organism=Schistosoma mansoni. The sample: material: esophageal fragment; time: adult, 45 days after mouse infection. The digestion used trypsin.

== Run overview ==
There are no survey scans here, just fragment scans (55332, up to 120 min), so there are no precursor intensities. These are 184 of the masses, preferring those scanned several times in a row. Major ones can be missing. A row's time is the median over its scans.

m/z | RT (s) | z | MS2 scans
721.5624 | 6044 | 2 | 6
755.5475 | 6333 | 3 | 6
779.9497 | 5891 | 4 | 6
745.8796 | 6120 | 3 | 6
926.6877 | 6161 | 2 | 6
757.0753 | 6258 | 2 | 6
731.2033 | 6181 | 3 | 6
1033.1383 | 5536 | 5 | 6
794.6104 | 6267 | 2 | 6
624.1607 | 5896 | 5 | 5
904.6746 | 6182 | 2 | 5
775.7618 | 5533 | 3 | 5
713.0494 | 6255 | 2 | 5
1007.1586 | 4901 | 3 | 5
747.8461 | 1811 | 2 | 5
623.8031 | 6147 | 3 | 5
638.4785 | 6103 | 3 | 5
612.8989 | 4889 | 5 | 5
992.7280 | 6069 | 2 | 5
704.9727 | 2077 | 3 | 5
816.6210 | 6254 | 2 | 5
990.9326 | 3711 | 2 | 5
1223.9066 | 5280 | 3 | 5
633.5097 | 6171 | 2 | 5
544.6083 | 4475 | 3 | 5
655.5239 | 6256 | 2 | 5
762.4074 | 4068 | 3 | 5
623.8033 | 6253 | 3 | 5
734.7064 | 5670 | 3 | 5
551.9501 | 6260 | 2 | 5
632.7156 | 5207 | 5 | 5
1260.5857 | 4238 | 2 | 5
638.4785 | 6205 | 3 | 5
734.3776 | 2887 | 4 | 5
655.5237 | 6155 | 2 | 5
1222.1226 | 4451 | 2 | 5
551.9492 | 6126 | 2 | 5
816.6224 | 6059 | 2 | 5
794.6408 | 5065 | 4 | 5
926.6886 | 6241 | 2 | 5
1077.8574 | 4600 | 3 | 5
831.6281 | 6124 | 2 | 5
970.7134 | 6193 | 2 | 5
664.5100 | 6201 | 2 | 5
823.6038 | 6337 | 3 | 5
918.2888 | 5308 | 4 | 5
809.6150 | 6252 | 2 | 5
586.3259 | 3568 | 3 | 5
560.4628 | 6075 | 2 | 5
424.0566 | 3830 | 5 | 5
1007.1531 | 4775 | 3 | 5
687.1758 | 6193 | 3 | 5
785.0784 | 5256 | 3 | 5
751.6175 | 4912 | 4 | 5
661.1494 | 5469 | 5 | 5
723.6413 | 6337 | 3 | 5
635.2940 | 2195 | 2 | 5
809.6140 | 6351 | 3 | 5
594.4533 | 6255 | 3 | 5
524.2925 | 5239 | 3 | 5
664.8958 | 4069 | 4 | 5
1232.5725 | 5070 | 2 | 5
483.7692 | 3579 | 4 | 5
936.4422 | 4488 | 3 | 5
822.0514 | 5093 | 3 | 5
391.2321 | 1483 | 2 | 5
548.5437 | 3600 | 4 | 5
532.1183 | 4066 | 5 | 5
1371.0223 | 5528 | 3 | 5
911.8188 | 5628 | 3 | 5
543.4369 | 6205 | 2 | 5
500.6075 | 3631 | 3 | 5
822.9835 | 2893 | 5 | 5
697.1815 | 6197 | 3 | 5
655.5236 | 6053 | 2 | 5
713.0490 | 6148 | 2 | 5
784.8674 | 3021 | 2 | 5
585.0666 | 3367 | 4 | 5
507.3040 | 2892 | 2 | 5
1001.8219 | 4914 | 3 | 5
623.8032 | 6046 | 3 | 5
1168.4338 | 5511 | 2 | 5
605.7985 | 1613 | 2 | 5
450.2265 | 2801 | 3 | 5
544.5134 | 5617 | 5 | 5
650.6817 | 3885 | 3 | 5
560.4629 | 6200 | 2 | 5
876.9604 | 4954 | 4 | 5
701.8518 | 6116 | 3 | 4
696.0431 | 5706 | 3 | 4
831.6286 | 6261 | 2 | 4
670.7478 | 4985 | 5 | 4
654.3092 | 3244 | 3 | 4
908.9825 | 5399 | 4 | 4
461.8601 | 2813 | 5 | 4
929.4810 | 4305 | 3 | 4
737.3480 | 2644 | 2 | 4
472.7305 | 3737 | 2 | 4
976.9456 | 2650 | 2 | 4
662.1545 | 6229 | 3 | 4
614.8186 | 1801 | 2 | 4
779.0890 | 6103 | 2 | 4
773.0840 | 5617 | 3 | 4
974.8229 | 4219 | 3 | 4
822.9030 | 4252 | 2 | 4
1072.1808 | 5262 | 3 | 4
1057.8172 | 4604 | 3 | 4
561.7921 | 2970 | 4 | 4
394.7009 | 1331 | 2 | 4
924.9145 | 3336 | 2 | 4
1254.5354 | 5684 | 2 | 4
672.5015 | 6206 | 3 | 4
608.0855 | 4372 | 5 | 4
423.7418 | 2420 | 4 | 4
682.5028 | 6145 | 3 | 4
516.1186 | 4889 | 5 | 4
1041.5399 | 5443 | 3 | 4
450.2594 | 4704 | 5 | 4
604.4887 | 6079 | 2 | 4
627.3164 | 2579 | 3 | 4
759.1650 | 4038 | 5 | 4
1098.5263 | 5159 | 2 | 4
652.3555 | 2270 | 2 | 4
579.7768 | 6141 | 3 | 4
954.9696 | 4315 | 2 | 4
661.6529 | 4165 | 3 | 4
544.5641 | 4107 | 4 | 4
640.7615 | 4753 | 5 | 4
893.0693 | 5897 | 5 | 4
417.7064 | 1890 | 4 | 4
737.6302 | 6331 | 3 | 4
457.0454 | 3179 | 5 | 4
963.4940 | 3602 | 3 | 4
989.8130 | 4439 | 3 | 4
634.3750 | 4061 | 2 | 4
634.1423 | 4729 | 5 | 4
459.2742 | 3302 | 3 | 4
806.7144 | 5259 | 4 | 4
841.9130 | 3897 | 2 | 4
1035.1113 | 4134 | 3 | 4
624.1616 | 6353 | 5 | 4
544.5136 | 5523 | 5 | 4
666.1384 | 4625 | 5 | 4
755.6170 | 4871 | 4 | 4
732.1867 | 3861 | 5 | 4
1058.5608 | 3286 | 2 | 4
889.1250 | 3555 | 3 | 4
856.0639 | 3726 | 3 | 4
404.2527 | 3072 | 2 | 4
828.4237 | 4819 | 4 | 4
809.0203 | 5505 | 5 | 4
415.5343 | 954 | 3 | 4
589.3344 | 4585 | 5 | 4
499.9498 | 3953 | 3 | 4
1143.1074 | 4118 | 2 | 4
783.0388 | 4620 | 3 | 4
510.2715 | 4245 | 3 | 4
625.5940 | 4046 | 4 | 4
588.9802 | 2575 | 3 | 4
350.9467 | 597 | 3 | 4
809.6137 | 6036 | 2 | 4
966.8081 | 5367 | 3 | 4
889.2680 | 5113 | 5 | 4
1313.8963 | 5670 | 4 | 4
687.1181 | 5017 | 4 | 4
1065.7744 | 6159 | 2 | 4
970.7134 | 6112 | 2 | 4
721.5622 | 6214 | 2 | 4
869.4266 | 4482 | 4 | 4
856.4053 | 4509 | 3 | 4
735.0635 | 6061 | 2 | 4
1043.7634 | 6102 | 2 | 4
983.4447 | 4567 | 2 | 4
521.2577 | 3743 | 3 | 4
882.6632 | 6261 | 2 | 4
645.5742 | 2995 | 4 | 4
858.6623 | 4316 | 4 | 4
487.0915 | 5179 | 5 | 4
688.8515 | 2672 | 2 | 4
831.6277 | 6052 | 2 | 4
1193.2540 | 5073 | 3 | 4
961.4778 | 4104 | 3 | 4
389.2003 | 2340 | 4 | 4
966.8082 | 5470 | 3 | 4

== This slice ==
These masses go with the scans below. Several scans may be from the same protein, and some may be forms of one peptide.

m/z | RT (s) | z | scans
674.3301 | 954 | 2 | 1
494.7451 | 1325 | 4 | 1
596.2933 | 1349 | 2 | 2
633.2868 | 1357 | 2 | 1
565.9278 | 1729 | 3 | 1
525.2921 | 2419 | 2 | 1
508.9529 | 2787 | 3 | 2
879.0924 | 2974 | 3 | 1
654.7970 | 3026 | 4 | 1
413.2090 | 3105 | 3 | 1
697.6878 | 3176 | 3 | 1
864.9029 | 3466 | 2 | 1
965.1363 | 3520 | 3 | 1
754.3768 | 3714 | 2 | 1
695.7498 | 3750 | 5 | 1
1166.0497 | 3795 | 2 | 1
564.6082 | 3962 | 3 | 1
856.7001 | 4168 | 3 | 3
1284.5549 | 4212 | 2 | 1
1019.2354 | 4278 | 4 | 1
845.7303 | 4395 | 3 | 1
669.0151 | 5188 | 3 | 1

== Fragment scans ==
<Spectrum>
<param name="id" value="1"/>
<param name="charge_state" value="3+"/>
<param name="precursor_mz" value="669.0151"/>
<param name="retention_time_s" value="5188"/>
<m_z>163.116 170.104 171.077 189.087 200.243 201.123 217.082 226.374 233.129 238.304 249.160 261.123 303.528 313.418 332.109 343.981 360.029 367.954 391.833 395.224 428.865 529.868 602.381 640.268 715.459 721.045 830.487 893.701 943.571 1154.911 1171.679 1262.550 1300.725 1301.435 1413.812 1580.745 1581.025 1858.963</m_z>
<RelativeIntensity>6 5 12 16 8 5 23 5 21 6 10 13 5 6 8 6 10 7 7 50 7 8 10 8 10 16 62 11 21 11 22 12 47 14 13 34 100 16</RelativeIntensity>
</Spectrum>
Annotation: 189.087 a2 | 217.082 b2 | 332.109 b3 | 602.381 y4 | 715.459 y5 | 830.487 y6 | 943.571 y7 | 1171.679 y9 | 1300.725 y10 | 1413.812 y11
Assignment: TDDPYIEDLIDIWLRK - 0.99
Protein: DUF4296 domain-containing protein (A0A3Q0KK58)

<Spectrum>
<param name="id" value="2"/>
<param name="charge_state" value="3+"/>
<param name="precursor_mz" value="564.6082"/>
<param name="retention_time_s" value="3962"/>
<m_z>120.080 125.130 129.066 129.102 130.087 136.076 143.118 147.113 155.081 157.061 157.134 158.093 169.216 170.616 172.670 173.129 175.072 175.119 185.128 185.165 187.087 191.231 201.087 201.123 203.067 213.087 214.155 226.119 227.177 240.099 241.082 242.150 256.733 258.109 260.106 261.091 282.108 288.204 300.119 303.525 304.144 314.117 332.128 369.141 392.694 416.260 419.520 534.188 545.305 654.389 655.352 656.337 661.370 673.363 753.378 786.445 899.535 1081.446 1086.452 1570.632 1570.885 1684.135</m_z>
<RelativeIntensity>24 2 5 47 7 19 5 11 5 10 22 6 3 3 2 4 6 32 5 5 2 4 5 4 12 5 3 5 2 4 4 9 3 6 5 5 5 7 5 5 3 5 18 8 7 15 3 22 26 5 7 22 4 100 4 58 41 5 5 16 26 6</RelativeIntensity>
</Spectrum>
Annotation: 158.093 y1-NH3 | 175.072 a2 | 175.119 y1 | 201.087 internal EA | 203.067 b2 | 214.155 internal QL-CO | 227.177 internal LL | 240.099 internal QE-H2O | 242.150 internal QL | 258.109 internal QE | 260.106 internal MQ | 261.091 internal ME | 288.204 y2 | 314.117 internal MEA-H2O | 332.128 internal MEA | 416.260 y3 | 534.188 b5 | 545.305 y4 | 655.352 y5-H2O | 656.337 y5-NH3 | 673.363 y5 | 786.445 y6 | 899.535 y7
Assignment: SDMEAMQLLQEQLR - 0.99
Protein: Eukaryotic translation initiation factor 3 subunit G (A0A5K4F5N0)

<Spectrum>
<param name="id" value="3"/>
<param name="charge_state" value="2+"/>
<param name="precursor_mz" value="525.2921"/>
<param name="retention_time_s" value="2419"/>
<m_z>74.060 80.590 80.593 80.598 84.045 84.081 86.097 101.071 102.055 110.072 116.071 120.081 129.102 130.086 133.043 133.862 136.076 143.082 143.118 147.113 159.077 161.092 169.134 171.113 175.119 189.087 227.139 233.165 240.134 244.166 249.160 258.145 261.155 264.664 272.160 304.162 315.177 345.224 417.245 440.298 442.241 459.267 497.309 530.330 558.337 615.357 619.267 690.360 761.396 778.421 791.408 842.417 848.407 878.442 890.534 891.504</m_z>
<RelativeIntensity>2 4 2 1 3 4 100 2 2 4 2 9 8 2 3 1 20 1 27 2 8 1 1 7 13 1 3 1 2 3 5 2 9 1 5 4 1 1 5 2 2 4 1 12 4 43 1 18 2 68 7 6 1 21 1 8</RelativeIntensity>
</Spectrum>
Annotation: 86.097 imm. L/I | 136.076 imm. Y | 159.077 b2 | 175.119 y1 | 244.166 a3 | 272.160 b3 | 345.224 y3 | 442.241 y4-NH3 | 459.267 y4 | 558.337 y5 | 615.357 y6 | 761.396 y7-NH3 | 778.421 y7 | 891.504 y8
Assignment: SAIYGVNGLR - 0.99
Protein: Eukaryotic translation initiation factor 3 subunit G (A0A5K4F5N0)
Another precursor seems to contribute: GLSTC(+57.02)LIER/2 at m/z 524.78, with 171.113 b2 | 258.145 b3 | 304.162 y2 | 417.245 y3 | 530.330 y4 | 690.360 y5 | 791.408 y6 | 878.442 y7

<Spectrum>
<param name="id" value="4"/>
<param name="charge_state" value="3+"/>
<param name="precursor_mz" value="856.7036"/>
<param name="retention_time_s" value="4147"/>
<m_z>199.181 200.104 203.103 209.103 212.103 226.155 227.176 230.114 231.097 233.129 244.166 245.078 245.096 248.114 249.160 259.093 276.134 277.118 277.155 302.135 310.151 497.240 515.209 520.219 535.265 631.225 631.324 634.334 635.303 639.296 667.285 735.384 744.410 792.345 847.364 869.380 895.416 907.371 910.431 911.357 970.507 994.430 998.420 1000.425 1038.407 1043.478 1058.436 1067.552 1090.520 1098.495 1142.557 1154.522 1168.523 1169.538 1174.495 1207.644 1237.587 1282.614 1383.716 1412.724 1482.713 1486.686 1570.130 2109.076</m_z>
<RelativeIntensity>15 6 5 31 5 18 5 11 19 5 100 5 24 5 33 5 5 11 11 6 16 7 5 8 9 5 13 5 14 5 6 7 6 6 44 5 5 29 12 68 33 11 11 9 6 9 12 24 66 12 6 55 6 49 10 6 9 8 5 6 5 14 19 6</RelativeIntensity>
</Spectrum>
Annotation: 226.155 y2-H2O | 244.166 y2 | 249.160 a2 | 277.155 b2 | 520.219 internal QFPM(+15.99) | 635.303 y5 | 792.345 b7 | 907.371 b8 | 910.431 y7 | 1038.407 b9 | 1090.520 y9-CH4SO | 1154.522 y9 | 1237.587 y10-CH4SO
Assignment: IYGAEEEDMTQFPM(+15.99)FQFEDPK - 0.90
Protein: ATP synthase-coupling factor 6, mitochondrial (A0A3Q0KUT8)
Another precursor seems to contribute: AHTPATLGLC(+57.02)LRDPATEKFETLDITPYSNPPELPEVMR/5 at m/z 856.83, with 209.103 b2 | 310.151 b3 | 631.324 y5 | 744.410 y6 | 970.507 y8 | 1067.552 y9

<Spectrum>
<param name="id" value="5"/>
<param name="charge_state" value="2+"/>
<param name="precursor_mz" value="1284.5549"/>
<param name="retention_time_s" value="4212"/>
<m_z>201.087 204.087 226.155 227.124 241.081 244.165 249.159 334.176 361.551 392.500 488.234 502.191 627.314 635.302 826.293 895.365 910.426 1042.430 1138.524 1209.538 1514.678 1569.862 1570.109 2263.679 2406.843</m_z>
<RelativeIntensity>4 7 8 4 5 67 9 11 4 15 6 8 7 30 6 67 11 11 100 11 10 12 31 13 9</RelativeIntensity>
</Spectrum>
Same neutral mass as scan 4, at another charge. A modification may sit on another residue here, which would move the fragments between the two sites. Shared peaks include scan 4's y2, y5 and y7.
Annotation: 201.087 internal AE | 226.155 y2-H2O | 244.165 y2 | 249.159 a2 | 334.176 b3 | 488.234 y4 | 635.302 y5 | 910.426 y7 | 1138.524 y9 | 1514.678 y12
Assignment: IYGAEEEDM(+15.99)TQFPMFQFEDPK - 0.90
Protein: ATP synthase-coupling factor 6, mitochondrial (A0A3Q0KUT8)

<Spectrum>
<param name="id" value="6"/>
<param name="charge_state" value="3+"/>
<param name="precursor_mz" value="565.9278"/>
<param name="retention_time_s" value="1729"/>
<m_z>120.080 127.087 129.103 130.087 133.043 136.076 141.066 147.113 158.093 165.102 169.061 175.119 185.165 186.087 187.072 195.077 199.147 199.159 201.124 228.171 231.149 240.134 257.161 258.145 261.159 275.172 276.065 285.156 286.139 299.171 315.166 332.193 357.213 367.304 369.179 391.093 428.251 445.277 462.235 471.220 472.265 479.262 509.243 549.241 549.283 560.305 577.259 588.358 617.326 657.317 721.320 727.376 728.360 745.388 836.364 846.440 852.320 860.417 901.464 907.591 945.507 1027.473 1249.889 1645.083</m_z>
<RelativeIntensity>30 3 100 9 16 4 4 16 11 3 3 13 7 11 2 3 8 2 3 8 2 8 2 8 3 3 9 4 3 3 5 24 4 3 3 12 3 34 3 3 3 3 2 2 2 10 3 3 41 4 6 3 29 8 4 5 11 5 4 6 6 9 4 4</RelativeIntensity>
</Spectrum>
Annotation: 120.080 imm. F | 129.103 y1-H2O | 130.087 y1-NH3 | 133.043 imm. C(cam) | 147.113 y1 | 158.093 internal QG-CO | 169.061 internal EG-H2O | 186.087 internal QG | 187.072 internal EG | 228.171 b2 | 257.161 y2-H2O | 258.145 y2-NH3 | 275.172 y2 | 276.065 internal C(+57.02)D | 286.139 internal GDL | 299.171 internal LGQ | 315.166 y3-NH3 | 332.193 y3 | 357.213 b3 | 391.093 internal C(+57.02)DD | 428.251 y4-NH3 | 445.277 y4 | 462.235 internal KEGF | 560.305 y5 | 617.326 y6 | 727.376 y7-H2O | 728.360 y7-NH3 | 745.388 y7 | 836.364 b7 | 860.417 y8
Assignment: VKEGFC(+57.02)DDQGDLGQK - 0.99
Protein: GOLD domain-containing protein (A0A5K4EUT3)

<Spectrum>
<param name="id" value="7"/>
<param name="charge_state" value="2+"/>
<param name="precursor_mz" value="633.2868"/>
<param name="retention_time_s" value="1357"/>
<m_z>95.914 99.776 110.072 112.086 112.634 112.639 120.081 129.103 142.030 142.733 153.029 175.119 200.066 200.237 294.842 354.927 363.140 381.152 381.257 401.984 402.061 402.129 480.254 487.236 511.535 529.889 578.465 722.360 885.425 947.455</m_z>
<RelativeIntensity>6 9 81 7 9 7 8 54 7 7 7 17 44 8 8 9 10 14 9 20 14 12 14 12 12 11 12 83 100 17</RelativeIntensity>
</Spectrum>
Annotation: 110.072 imm. H | 112.086 imm. R-NH3 | 120.081 imm. F | 175.119 y1 | 363.140 b3-H2O | 381.152 b3 | 480.254 y4 | 722.360 y6 | 885.425 y7
Assignment: NEHYNQASFR - 0.90
Protein: Coiled-coil domain-containing protein 134 (A0A5K4ER37)

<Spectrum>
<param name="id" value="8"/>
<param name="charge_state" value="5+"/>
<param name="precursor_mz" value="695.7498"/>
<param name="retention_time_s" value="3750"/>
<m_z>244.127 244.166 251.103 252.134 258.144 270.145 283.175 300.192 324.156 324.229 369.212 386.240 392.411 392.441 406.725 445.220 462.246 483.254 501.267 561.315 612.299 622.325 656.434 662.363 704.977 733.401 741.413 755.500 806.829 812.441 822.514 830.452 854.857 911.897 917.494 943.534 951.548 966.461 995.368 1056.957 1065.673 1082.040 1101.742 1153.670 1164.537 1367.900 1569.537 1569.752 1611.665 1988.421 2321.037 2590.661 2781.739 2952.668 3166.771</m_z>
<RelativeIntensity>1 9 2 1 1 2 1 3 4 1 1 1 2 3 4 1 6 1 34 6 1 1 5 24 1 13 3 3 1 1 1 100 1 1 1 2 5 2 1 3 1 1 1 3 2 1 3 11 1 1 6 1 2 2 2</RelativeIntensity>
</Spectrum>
Annotation: 244.127 internal KD | 252.134 internal PAT-H2O | 258.144 b3 | 270.145 internal PAT | 324.156 internal PEP | 324.229 internal LPL | 369.212 b4-NH3 | 386.240 b4 | 406.725 y7-H2O 2+ | 445.220 y3-NH3 | 462.246 y3 | 483.254 b5-H2O | 501.267 b5 | 561.315 y4 | 662.363 y5 | 733.401 y6 | 812.441 y7-H2O | 830.452 y7 | 917.494 y16-H2O 2+ | 943.534 y8 | 1153.670 y10 | 1164.537 b11
Assignment: SAVKDPHDENAESDKDFPEPLPLIPATVWTR - 0.90
Protein: GOLD domain-containing protein (A0A5K4EUT3)

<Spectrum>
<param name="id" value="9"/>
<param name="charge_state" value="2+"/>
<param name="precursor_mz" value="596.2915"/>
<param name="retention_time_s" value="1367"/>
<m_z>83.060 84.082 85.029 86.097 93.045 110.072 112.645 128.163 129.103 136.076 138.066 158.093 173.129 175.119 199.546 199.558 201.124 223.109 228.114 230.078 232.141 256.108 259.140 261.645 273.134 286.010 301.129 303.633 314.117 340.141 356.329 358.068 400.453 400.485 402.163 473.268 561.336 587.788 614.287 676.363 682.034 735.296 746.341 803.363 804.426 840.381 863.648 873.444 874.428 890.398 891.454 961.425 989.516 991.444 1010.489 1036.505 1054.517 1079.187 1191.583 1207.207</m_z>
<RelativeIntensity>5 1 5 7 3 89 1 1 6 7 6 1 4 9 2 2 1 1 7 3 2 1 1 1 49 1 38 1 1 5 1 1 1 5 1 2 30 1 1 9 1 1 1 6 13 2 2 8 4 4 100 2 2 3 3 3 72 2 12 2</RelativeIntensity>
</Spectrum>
Annotation: 86.097 imm. L/I | 110.072 imm. H | 136.076 imm. Y | 158.093 y1-NH3 | 175.119 y1 | 259.140 y2-NH3 | 273.134 a2 | 301.129 b2 | 402.163 internal SQDA | 473.268 y4-NH3 | 561.336 y5 | 676.363 y6 | 804.426 y7 | 873.444 y8-H2O | 874.428 y8-NH3 | 891.454 y8 | 1036.505 y9-H2O | 1054.517 y9 | 1191.583 precursor
Assignment: HYSQDALTTR - 0.99
Protein: DUF4296 domain-containing protein (A0A3Q0KK58)

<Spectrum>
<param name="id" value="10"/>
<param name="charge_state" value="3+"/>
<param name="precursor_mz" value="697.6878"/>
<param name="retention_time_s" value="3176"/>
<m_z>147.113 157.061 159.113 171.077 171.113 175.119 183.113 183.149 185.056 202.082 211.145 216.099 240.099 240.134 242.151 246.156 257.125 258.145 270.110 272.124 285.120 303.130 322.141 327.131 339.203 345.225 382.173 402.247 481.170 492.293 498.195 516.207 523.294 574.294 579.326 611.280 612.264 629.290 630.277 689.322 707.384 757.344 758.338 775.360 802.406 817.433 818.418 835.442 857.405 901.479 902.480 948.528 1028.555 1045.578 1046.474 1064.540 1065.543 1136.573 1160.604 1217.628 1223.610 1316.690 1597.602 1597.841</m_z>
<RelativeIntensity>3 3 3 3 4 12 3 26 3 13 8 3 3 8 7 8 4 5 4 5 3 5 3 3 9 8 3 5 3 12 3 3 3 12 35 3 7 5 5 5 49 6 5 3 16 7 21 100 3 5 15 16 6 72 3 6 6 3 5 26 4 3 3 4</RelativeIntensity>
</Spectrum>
Annotation: 171.113 internal VA | 175.119 y1 | 183.149 internal PI-CO | 185.056 b2-NH3 | 202.082 b2 | 211.145 internal PI | 216.099 internal NT | 240.134 internal GSL-H2O | 242.151 internal LQ | 246.156 y2 | 257.125 internal QQ | 258.145 internal GSL | 270.110 internal GDP | 272.124 internal VGD | 285.120 b3-H2O | 303.130 b3 | 339.203 internal PIQ | 345.225 y3 | 492.293 y4 | 516.207 b6-H2O | 523.294 y9 2+ | 579.326 y5 | 629.290 b7-H2O | 630.277 b7-NH3 | 707.384 y6 | 757.344 b8-H2O | 758.338 b8-NH3 | 775.360 b8 | 817.433 y7-H2O | 818.418 y7-NH3 | 835.442 y7 | 857.405 b9-NH3 | 948.528 y8 | 1028.555 y9-NH3 | 1045.578 y9 | 1046.474 b11 | 1160.604 y10 | 1217.628 y11 | 1316.690 y12
Assignment: SNTSGSLQVGDPIQQSFVAR - 0.99
Protein: ATP synthase-coupling factor 6, mitochondrial (A0A3Q0KUT8)

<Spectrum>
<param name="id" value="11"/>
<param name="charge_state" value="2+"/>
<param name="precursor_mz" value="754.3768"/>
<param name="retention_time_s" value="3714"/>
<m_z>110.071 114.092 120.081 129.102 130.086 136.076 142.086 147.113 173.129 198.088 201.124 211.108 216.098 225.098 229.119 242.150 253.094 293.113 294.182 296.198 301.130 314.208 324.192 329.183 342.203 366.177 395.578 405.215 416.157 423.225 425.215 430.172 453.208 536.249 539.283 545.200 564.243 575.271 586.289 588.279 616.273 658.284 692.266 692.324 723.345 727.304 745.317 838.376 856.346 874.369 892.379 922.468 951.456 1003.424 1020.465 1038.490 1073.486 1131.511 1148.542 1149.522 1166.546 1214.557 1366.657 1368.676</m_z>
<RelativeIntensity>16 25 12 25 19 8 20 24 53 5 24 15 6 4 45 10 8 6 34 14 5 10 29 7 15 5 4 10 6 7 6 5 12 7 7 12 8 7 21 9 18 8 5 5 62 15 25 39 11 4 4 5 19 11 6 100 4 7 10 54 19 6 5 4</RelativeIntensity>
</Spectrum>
Annotation: 110.071 imm. H | 114.092 a1 | 120.081 imm. F | 129.102 y1-H2O | 130.086 y1-NH3 | 136.076 imm. Y | 142.086 b1 | 147.113 y1 | 198.088 internal QS-H2O | 201.124 a2 | 211.108 b2-H2O | 216.098 internal QS | 225.098 internal DH-CO | 229.119 b2 | 242.150 internal LQ | 253.094 internal DH | 293.113 internal YE | 294.182 y2 | 301.130 internal HY | 314.208 a3 | 324.192 b3-H2O | 329.183 internal SLQ | 342.203 b3 | 366.177 internal IDH | 405.215 y3-H2O | 416.157 internal DHY | 423.225 y3 | 430.172 internal HYE | 453.208 internal SIDH | 539.283 b5-H2O | 545.200 internal DHYE | 575.271 y9-NH3 2+ | 586.289 y4 | 723.345 y5 | 838.376 y6 | 922.468 b8 | 951.456 y7 | 1038.490 y8 | 1148.542 y9-H2O | 1149.522 y9-NH3 | 1166.546 y9 | 1214.557 b10 | 1366.657 y11
Assignment: (+42.01)-VSLQSIDHYEFK - 0.99
Protein: Putative calcium/calmodulin-dependent protein kinase (A0A3Q0KH15)

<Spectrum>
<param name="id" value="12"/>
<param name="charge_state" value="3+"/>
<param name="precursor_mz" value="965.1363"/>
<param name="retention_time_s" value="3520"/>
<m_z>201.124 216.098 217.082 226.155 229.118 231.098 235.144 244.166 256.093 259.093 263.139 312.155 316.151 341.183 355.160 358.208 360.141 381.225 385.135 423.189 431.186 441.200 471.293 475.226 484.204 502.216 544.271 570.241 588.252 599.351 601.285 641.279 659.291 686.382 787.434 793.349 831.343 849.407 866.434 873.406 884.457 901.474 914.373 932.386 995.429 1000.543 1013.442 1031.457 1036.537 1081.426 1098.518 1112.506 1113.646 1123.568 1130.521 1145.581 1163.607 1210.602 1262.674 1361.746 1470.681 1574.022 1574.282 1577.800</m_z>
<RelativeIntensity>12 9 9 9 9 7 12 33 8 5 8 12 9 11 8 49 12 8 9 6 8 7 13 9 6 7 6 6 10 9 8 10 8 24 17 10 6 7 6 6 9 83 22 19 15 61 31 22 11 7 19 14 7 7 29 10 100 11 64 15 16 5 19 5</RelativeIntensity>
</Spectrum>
Annotation: 201.124 a2 | 216.098 internal NT | 217.082 internal DT | 226.155 y2-H2O | 229.118 b2 | 231.098 internal TE | 235.144 internal VY-CO | 244.166 y2 | 259.093 internal EE | 263.139 internal VY | 312.155 b3-H2O | 316.151 internal DTV | 341.183 y3-NH3 | 358.208 y3 | 360.141 internal TEE | 431.186 internal NTSQ | 441.200 b4-H2O | 471.293 y4 | 570.241 b5-H2O | 588.252 b5 | 599.351 y5 | 641.279 b6-H2O | 659.291 b6 | 686.382 y6 | 787.434 y7 | 831.343 b8 | 901.474 y8 | 914.373 b9-H2O | 932.386 b9 | 1000.543 y9 | 1013.442 b10-H2O | 1031.457 b10 | 1112.506 b11-H2O | 1130.521 b11 | 1163.607 y10 | 1262.674 y11 | 1361.746 y12
Assignment: EVTEEAGDTVVGESEVVYVNTSQINPK - 0.75

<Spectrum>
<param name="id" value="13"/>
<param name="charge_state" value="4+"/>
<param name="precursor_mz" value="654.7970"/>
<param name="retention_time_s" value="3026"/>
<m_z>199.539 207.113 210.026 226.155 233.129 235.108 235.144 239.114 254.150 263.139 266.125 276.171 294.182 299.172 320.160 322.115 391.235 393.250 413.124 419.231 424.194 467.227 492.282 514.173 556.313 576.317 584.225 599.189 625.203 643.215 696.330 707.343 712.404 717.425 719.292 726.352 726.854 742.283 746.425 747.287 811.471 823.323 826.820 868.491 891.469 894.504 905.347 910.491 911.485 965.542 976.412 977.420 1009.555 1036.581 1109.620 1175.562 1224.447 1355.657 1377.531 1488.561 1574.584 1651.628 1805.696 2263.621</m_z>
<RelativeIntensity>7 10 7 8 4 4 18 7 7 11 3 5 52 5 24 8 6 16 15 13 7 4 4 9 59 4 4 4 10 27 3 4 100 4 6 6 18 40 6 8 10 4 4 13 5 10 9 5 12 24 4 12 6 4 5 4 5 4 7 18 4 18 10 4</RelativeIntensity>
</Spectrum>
Annotation: 235.144 internal VY-CO | 239.114 internal HT | 254.150 internal PGV | 263.139 internal VY | 266.125 internal HQ | 276.171 y2-H2O | 294.182 y2 | 320.160 internal GVY | 322.115 b5 2+ | 393.250 y3 | 413.124 b3 | 419.231 internal VGVY | 424.194 internal GTHQ | 467.227 internal HTEV | 514.173 b4 | 556.313 y4 | 625.203 b5-H2O | 643.215 b5 | 712.404 y6 | 742.283 b6 | 811.471 y7 | 868.491 y8 | 905.347 b7 | 965.542 y9 | 1488.561 b12 | 1651.628 b13 | 1805.696 b15
Assignment: DC(+57.02)HTEVYC(+57.02)GTHQYPGVGVYVFK - 0.99
Protein: GOLD domain-containing protein (A0A5K4EUT3)

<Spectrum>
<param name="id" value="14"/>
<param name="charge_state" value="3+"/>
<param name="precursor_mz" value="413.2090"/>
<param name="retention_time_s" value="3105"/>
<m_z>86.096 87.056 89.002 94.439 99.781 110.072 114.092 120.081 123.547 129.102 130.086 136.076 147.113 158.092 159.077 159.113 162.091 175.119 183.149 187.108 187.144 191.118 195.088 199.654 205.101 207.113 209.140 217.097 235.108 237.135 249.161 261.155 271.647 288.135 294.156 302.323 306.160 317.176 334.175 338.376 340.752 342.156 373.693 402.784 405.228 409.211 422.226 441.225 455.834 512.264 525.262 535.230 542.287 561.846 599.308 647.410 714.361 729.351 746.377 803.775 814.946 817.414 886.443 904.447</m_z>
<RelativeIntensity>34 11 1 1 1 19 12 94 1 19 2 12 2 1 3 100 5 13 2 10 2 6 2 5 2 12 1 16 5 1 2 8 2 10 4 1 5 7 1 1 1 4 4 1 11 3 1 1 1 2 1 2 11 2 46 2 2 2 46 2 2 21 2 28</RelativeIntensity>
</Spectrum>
Annotation: 110.072 imm. H | 120.081 imm. F | 158.092 y1-NH3 | 159.077 internal SA | 159.113 a2 | 175.119 y1 | 187.108 b2 | 195.088 internal GH | 207.113 internal FS-CO | 209.140 internal HV-CO | 217.097 internal FS-H2O | 235.108 internal FS | 237.135 internal HV | 271.647 y4 2+ | 294.156 internal GHV | 306.160 y2 | 334.175 b3 | 342.156 internal FGH | 373.693 y6 2+ | 405.228 y3 | 409.211 y7 2+ | 441.225 internal FGHV | 525.262 y4-NH3 | 542.287 y4 | 599.308 y5 | 729.351 y6-NH3 | 746.377 y6 | 817.414 y7 | 886.443 y8-H2O | 904.447 y8
Assignment: SVFSAFGHVMR - 0.99
Protein: Eukaryotic translation initiation factor 3 subunit G (A0A5K4F5N0)

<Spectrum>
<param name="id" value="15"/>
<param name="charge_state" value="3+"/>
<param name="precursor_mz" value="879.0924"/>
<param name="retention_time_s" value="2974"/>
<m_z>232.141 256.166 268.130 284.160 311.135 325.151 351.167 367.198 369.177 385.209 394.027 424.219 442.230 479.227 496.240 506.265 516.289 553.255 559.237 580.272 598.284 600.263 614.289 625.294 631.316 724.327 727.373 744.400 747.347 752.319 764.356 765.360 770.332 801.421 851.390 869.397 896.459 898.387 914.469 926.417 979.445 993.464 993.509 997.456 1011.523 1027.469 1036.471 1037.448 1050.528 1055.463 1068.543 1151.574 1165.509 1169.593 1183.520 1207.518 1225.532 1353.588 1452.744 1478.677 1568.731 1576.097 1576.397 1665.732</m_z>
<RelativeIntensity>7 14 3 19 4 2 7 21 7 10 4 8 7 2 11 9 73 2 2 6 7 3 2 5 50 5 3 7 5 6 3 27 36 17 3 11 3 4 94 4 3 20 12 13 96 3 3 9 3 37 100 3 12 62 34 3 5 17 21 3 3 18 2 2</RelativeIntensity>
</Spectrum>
Annotation: 506.265 y8 2+ | 993.509 y8-H2O | 1011.523 y8 | 1050.528 y9-H2O | 1068.543 y9 | 1151.574 y20 2+
Assignment: YVASPITNM(+15.99)LSNPYGAMYSEVRR - 0.35
Protein: ATP-dependent helicase ATRX (A0A3Q0KQB0), if the peptide is right

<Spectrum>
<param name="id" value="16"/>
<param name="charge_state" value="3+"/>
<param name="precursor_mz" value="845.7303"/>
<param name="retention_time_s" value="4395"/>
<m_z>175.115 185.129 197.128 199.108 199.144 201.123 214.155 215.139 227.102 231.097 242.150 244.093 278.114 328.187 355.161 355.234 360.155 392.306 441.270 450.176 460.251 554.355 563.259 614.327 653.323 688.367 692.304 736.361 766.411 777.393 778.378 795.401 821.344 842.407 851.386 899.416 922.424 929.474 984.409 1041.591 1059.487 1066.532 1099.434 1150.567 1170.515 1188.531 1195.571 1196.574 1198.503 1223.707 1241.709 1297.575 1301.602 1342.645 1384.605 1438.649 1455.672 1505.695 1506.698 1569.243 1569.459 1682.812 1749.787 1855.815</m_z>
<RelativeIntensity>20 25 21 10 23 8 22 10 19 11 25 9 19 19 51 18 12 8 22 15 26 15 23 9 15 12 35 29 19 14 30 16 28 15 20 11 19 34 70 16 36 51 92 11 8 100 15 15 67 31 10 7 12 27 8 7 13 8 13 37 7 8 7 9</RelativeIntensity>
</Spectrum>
Annotation: 185.129 b2 | 653.323 y5 | 766.411 y6 | 929.474 y7 | 1066.532 y8 | 1195.571 y9 | 1196.574 y9 isotope | 1342.645 y10 | 1505.695 y11 | 1506.698 y11 isotope
Assignment: ALITEMQDQYFEHYLSEVYR - 0.90
Protein: GOLD domain-containing protein (A0A5K4EUT3)

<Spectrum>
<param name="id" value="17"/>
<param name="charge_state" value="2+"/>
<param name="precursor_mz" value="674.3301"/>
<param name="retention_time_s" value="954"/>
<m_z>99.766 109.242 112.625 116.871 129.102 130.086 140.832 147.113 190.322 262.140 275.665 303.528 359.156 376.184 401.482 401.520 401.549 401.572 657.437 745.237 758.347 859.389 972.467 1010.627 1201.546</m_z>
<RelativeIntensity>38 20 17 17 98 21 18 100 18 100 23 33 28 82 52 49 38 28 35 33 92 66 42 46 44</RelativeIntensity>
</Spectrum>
Annotation: 129.102 y1-H2O | 130.086 y1-NH3 | 147.113 y1 | 262.140 y2 | 359.156 y3-NH3 | 376.184 y3 | 758.347 b6 | 859.389 b7 | 972.467 b8 | 1201.546 b10
Assignment: TNREEQTINDK - 0.99
Protein: NCK-associated protein 1 (A0A3Q0KBH0)

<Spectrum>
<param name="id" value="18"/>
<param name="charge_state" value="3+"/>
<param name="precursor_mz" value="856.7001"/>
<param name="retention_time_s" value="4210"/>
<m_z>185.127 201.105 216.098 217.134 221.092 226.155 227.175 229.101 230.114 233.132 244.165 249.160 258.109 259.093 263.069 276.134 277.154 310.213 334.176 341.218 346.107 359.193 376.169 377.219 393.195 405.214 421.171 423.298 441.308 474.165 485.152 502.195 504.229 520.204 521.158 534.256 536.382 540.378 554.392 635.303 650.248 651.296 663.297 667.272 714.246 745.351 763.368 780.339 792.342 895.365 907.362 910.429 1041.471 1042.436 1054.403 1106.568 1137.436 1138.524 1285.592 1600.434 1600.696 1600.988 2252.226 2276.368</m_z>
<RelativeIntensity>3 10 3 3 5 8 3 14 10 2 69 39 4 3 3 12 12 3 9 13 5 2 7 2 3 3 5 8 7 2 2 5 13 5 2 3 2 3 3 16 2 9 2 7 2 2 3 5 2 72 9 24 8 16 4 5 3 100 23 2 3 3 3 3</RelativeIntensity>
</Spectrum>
The same precursor as scan 4. A modification may sit on another residue here, which would move the fragments between the two sites. The peaks in common include scan 4's b2, b7, b8, y2, y5 and y7.
Annotation: 201.105 internal PM-CO | 221.092 internal YG | 226.155 y2-H2O | 229.101 internal PM | 230.114 internal TQ | 244.165 y2 | 249.160 a2 | 258.109 internal GAE | 259.093 internal EE | 263.069 internal DM(+15.99) | 276.134 internal QF | 277.154 b2 | 334.176 b3 | 359.193 y3 | 376.169 internal FPM | 377.219 a4 | 405.214 b4 | 421.171 internal YGAE | 504.229 internal QFPM | 520.204 internal QFED | 521.158 internal EEDM(+15.99) | 534.256 b5 | 635.303 y5 | 651.296 internal PMFQF | 663.297 b6 | 745.351 y6-H2O | 763.368 y6 | 780.339 internal PMFQFE | 792.342 b7 | 907.362 b8 | 910.429 y7 | 1041.471 y8 | 1054.403 b9 | 1137.436 b10-H2O | 1138.524 y9 | 1285.592 y10
Assignment: IYGAEEEDM(+15.99)TQFPMFQFEDPK - 0.99
Protein: ATP synthase-coupling factor 6, mitochondrial (A0A3Q0KUT8)

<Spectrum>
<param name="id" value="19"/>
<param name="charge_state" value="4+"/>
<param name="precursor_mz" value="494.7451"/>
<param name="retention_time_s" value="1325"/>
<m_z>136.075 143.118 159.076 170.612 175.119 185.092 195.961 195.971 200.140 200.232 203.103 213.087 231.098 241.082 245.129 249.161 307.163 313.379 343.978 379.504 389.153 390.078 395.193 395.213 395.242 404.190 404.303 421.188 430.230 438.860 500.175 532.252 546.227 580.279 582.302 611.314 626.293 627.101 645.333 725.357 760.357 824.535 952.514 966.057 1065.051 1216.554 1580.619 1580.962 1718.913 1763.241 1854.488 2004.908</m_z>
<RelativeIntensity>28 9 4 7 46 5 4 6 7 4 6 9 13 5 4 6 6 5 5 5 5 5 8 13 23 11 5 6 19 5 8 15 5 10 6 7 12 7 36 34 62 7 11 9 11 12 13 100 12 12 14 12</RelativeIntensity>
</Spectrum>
Annotation: 175.119 y1 | 200.140 b2 | 404.190 y3 | 430.230 b4 | 532.252 y4 | 645.333 y5 | 760.357 y6
Assignment: AKTEPTEETTKDLQNDR - 0.99
Protein: Eukaryotic translation initiation factor 3 subunit G (A0A5K4F5N0)

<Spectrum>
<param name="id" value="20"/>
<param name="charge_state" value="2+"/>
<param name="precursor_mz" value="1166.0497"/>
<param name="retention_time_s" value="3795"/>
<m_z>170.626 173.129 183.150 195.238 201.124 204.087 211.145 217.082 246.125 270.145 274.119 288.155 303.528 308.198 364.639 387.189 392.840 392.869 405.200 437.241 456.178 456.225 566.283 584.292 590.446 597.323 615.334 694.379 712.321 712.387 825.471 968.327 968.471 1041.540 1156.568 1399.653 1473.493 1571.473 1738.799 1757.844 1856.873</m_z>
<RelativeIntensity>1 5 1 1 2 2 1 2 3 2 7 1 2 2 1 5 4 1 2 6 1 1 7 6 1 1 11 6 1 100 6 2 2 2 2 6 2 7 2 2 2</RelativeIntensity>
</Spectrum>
Annotation: 173.129 a2 | 183.150 internal LP-CO | 201.124 b2 | 211.145 internal LP | 217.082 internal TD | 246.125 internal SW-CO | 270.145 b3-H2O | 274.119 internal SW | 288.155 b3 | 308.198 internal LPP | 387.189 y3-H2O | 405.200 y3 | 437.241 internal ELPP | 456.225 b4-H2O | 566.283 internal PPIEE | 597.323 y5-H2O | 615.334 y5 | 694.379 y6-H2O | 712.387 y6 | 825.471 y7 | 1041.540 y9 | 1156.568 y10 | 1399.653 y12 | 1738.799 y15-H2O
Assignment: TVSWTDELNEDSELPPIEEK - 0.90
Protein: Eukaryotic translation initiation factor 3 subunit G (A0A5K4F5N0)

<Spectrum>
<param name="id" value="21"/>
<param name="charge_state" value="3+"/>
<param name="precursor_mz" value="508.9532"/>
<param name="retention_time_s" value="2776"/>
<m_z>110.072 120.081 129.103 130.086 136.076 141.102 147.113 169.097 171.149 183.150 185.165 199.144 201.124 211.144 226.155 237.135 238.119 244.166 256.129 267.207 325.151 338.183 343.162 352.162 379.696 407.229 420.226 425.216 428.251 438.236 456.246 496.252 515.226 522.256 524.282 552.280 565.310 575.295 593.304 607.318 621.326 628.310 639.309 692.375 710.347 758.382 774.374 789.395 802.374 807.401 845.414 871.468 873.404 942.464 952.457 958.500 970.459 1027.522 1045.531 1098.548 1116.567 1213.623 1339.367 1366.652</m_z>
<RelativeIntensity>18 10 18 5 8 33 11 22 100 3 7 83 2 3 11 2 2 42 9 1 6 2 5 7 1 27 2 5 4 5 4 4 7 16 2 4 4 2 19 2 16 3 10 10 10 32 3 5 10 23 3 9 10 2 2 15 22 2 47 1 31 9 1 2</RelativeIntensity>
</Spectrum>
Annotation: 110.072 imm. H | 129.103 y1-H2O | 130.086 y1-NH3 | 136.076 imm. Y | 141.102 internal PA-CO | 147.113 y1 | 169.097 internal PA | 171.149 a2 | 183.150 internal IP-CO | 199.144 b2 | 201.124 internal SL | 211.144 internal IP | 226.155 y2-H2O | 237.135 internal HV | 238.119 internal PAS-H2O | 244.166 y2 | 256.129 internal PAS | 338.183 internal SLH | 343.162 internal PASS | 352.162 internal HVD | 379.696 y6 2+ | 407.229 y3 | 425.216 internal SSLH | 456.246 internal PASSL | 515.226 internal HVDY | 522.256 y4 | 593.304 internal PASSLH | 607.318 y11 2+ | 621.326 y5 | 758.382 y6 | 871.468 y7 | 958.500 y8 | 1027.522 y9-H2O | 1045.531 y9 | 1116.567 y10 | 1213.623 y11
Assignment: VVIPASSLHVDYPK - 0.99
Protein: ATP synthase-coupling factor 6, mitochondrial (A0A3Q0KUT8)

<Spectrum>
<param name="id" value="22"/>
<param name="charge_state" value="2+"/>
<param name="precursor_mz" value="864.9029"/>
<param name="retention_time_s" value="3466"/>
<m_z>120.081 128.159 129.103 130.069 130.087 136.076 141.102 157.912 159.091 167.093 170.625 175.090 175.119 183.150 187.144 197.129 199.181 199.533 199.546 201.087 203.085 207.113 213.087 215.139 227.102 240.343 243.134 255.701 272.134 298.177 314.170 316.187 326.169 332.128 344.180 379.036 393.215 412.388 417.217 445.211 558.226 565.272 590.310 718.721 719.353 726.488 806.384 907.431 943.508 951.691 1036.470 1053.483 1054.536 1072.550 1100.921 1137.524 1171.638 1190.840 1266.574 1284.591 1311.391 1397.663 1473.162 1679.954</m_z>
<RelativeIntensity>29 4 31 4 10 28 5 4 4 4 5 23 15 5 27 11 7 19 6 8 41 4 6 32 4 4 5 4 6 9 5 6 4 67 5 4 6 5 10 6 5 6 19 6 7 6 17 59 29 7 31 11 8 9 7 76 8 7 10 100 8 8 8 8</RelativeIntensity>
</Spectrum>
Annotation: 120.081 imm. F | 175.090 a2 | 175.119 y1 | 201.087 internal AE | 203.085 b2 | 215.139 internal EI-CO | 243.134 internal EI | 272.134 y2-NH3 | 314.170 internal AEI | 332.128 b3 | 417.217 a4 | 445.211 b4 | 590.310 y5 | 719.353 y6 | 806.384 y7 | 907.431 y8 | 1036.470 y9 | 1137.524 y10 | 1266.574 y11-H2O | 1284.591 y11 | 1397.663 y12
Assignment: MAEIFTETSEGMLNR - 0.99
Protein: NCK-associated protein 1 (A0A3Q0KBH0)

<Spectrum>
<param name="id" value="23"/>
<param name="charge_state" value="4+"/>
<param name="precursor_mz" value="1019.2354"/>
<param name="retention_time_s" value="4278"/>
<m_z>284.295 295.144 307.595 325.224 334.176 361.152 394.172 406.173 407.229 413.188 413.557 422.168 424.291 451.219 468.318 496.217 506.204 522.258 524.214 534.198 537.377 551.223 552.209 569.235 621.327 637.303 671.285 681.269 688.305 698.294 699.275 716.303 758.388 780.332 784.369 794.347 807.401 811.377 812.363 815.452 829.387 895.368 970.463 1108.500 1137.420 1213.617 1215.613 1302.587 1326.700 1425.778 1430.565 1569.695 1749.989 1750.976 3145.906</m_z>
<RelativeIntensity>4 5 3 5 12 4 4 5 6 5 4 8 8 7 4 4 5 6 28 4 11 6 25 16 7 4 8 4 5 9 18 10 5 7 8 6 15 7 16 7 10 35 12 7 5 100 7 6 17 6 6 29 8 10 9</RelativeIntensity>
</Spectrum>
Compared with scan 21, this peptide measures about 2549.07 Da heavier. Shared peaks include scan 21's y3, y4, y5, y6 and y11.
Annotation: 325.224 internal PKV | 334.176 b3 | 407.229 y3 | 424.291 internal PKVV | 522.258 y4 | 524.214 internal M(+15.99)TQF | 537.377 internal PKVVI | 621.327 y5 | 758.388 y6 | 1137.420 b10-H2O | 1213.617 y11 | 1326.700 y12 | 1425.778 y13 | 1430.565 b12 | 1749.989 y16
Assignment: IYGAEEEDM(+15.99)TQFPMFQFEDPKVVIPASSLHVDYPK - 0.70 / IYGAEEEDMTQFPM(+15.99)FQFEDPKVVIPASSLHVDYPK - 0.15
The doubt is over which residue is modified.
Protein: ATP synthase-coupling factor 6, mitochondrial (A0A3Q0KUT8)

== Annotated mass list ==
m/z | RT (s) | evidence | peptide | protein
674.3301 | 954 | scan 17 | TNREEQTINDK | NCK-associated protein 1 (A0A3Q0KBH0)
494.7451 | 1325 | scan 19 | AKTEPTEETTKDLQNDR | Eukaryotic translation initiation factor 3 subunit G (A0A5K4F5N0)
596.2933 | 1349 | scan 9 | HYSQDALTTR | DUF4296 domain-containing protein (A0A3Q0KK58)
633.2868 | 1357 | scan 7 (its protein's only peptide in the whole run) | NEHYNQASFR | Coiled-coil domain-containing protein 134 (A0A5K4ER37) (rests on one peptide)
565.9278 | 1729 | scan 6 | VKEGFC(+57.02)DDQGDLGQK | GOLD domain-containing protein (A0A5K4EUT3)
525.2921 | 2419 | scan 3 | SAIYGVNGLR | Eukaryotic translation initiation factor 3 subunit G (A0A5K4F5N0)
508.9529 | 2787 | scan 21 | VVIPASSLHVDYPK | ATP synthase-coupling factor 6, mitochondrial (A0A3Q0KUT8)
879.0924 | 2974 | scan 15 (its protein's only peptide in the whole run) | YVASPITNM(+15.99)LSNPYGAMYSEVRR (only a guess) | ATP-dependent helicase ATRX (A0A3Q0KQB0), if the peptide is right (rests on one peptide)
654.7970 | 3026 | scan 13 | DC(+57.02)HTEVYC(+57.02)GTHQYPGVGVYVFK | GOLD domain-containing protein (A0A5K4EUT3)
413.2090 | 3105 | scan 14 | SVFSAFGHVMR | Eukaryotic translation initiation factor 3 subunit G (A0A5K4F5N0)
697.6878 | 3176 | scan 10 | SNTSGSLQVGDPIQQSFVAR | ATP synthase-coupling factor 6, mitochondrial (A0A3Q0KUT8)
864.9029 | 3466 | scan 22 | MAEIFTETSEGMLNR | NCK-associated protein 1 (A0A3Q0KBH0)
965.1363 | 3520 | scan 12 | EVTEEAGDTVVGESEVVYVNTSQINPK (uncertain) | -
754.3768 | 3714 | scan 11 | (+42.01)-VSLQSIDHYEFK | Putative calcium/calmodulin-dependent protein kinase (A0A3Q0KH15)
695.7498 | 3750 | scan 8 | SAVKDPHDENAESDKDFPEPLPLIPATVWTR | GOLD domain-containing protein (A0A5K4EUT3)
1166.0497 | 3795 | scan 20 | TVSWTDELNEDSELPPIEEK | Eukaryotic translation initiation factor 3 subunit G (A0A5K4F5N0)
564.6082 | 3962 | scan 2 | SDMEAMQLLQEQLR | Eukaryotic translation initiation factor 3 subunit G (A0A5K4F5N0)
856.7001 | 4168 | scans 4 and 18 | IYGAEEEDM(+15.99)TQFPMFQFEDPK | ATP synthase-coupling factor 6, mitochondrial (A0A3Q0KUT8)
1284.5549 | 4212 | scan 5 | IYGAEEEDM(+15.99)TQFPMFQFEDPK | ATP synthase-coupling factor 6, mitochondrial (A0A3Q0KUT8)
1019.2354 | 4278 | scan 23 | IYGAEEEDM(+15.99)TQFPMFQFEDPKVVIPASSLHVDYPK (site uncertain) | ATP synthase-coupling factor 6, mitochondrial (A0A3Q0KUT8)
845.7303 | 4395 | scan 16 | ALITEMQDQYFEHYLSEVYR | GOLD domain-containing protein (A0A5K4EUT3)
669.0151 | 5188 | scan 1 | TDDPYIEDLIDIWLRK | DUF4296 domain-containing protein (A0A3Q0KK58)

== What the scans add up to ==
- Scans 1 and 9: 2 peptides of DUF4296 domain-containing protein (A0A3Q0KK58). These scans cover residues 20-29 and 49-64 of its 83 residues.
- Scans 2, 3, 14, 19 and 20: 5 peptides of Eukaryotic translation initiation factor 3 subunit G (A0A5K4F5N0). These scans cover residues 2-21, 139-169, 218-228 and 256-265 of its 281 residues.
- Scans 4, 5, 10, 18, 21 and 23: 4 peptides of ATP synthase-coupling factor 6, mitochondrial (A0A3Q0KUT8). These scans cover residues 25-44 and 80-114 of its 126 residues.
- Scans 6, 8, 13 and 16: 4 peptides of GOLD domain-containing protein (A0A5K4EUT3). These scans cover residues 35-49, 82-101, 119-149 and 386-407 of its 428 residues.
- Scans 17 and 22: 2 peptides of NCK-associated protein 1 (A0A3Q0KBH0). These scans cover residues 175-189 and 728-738 of its 1292 residues.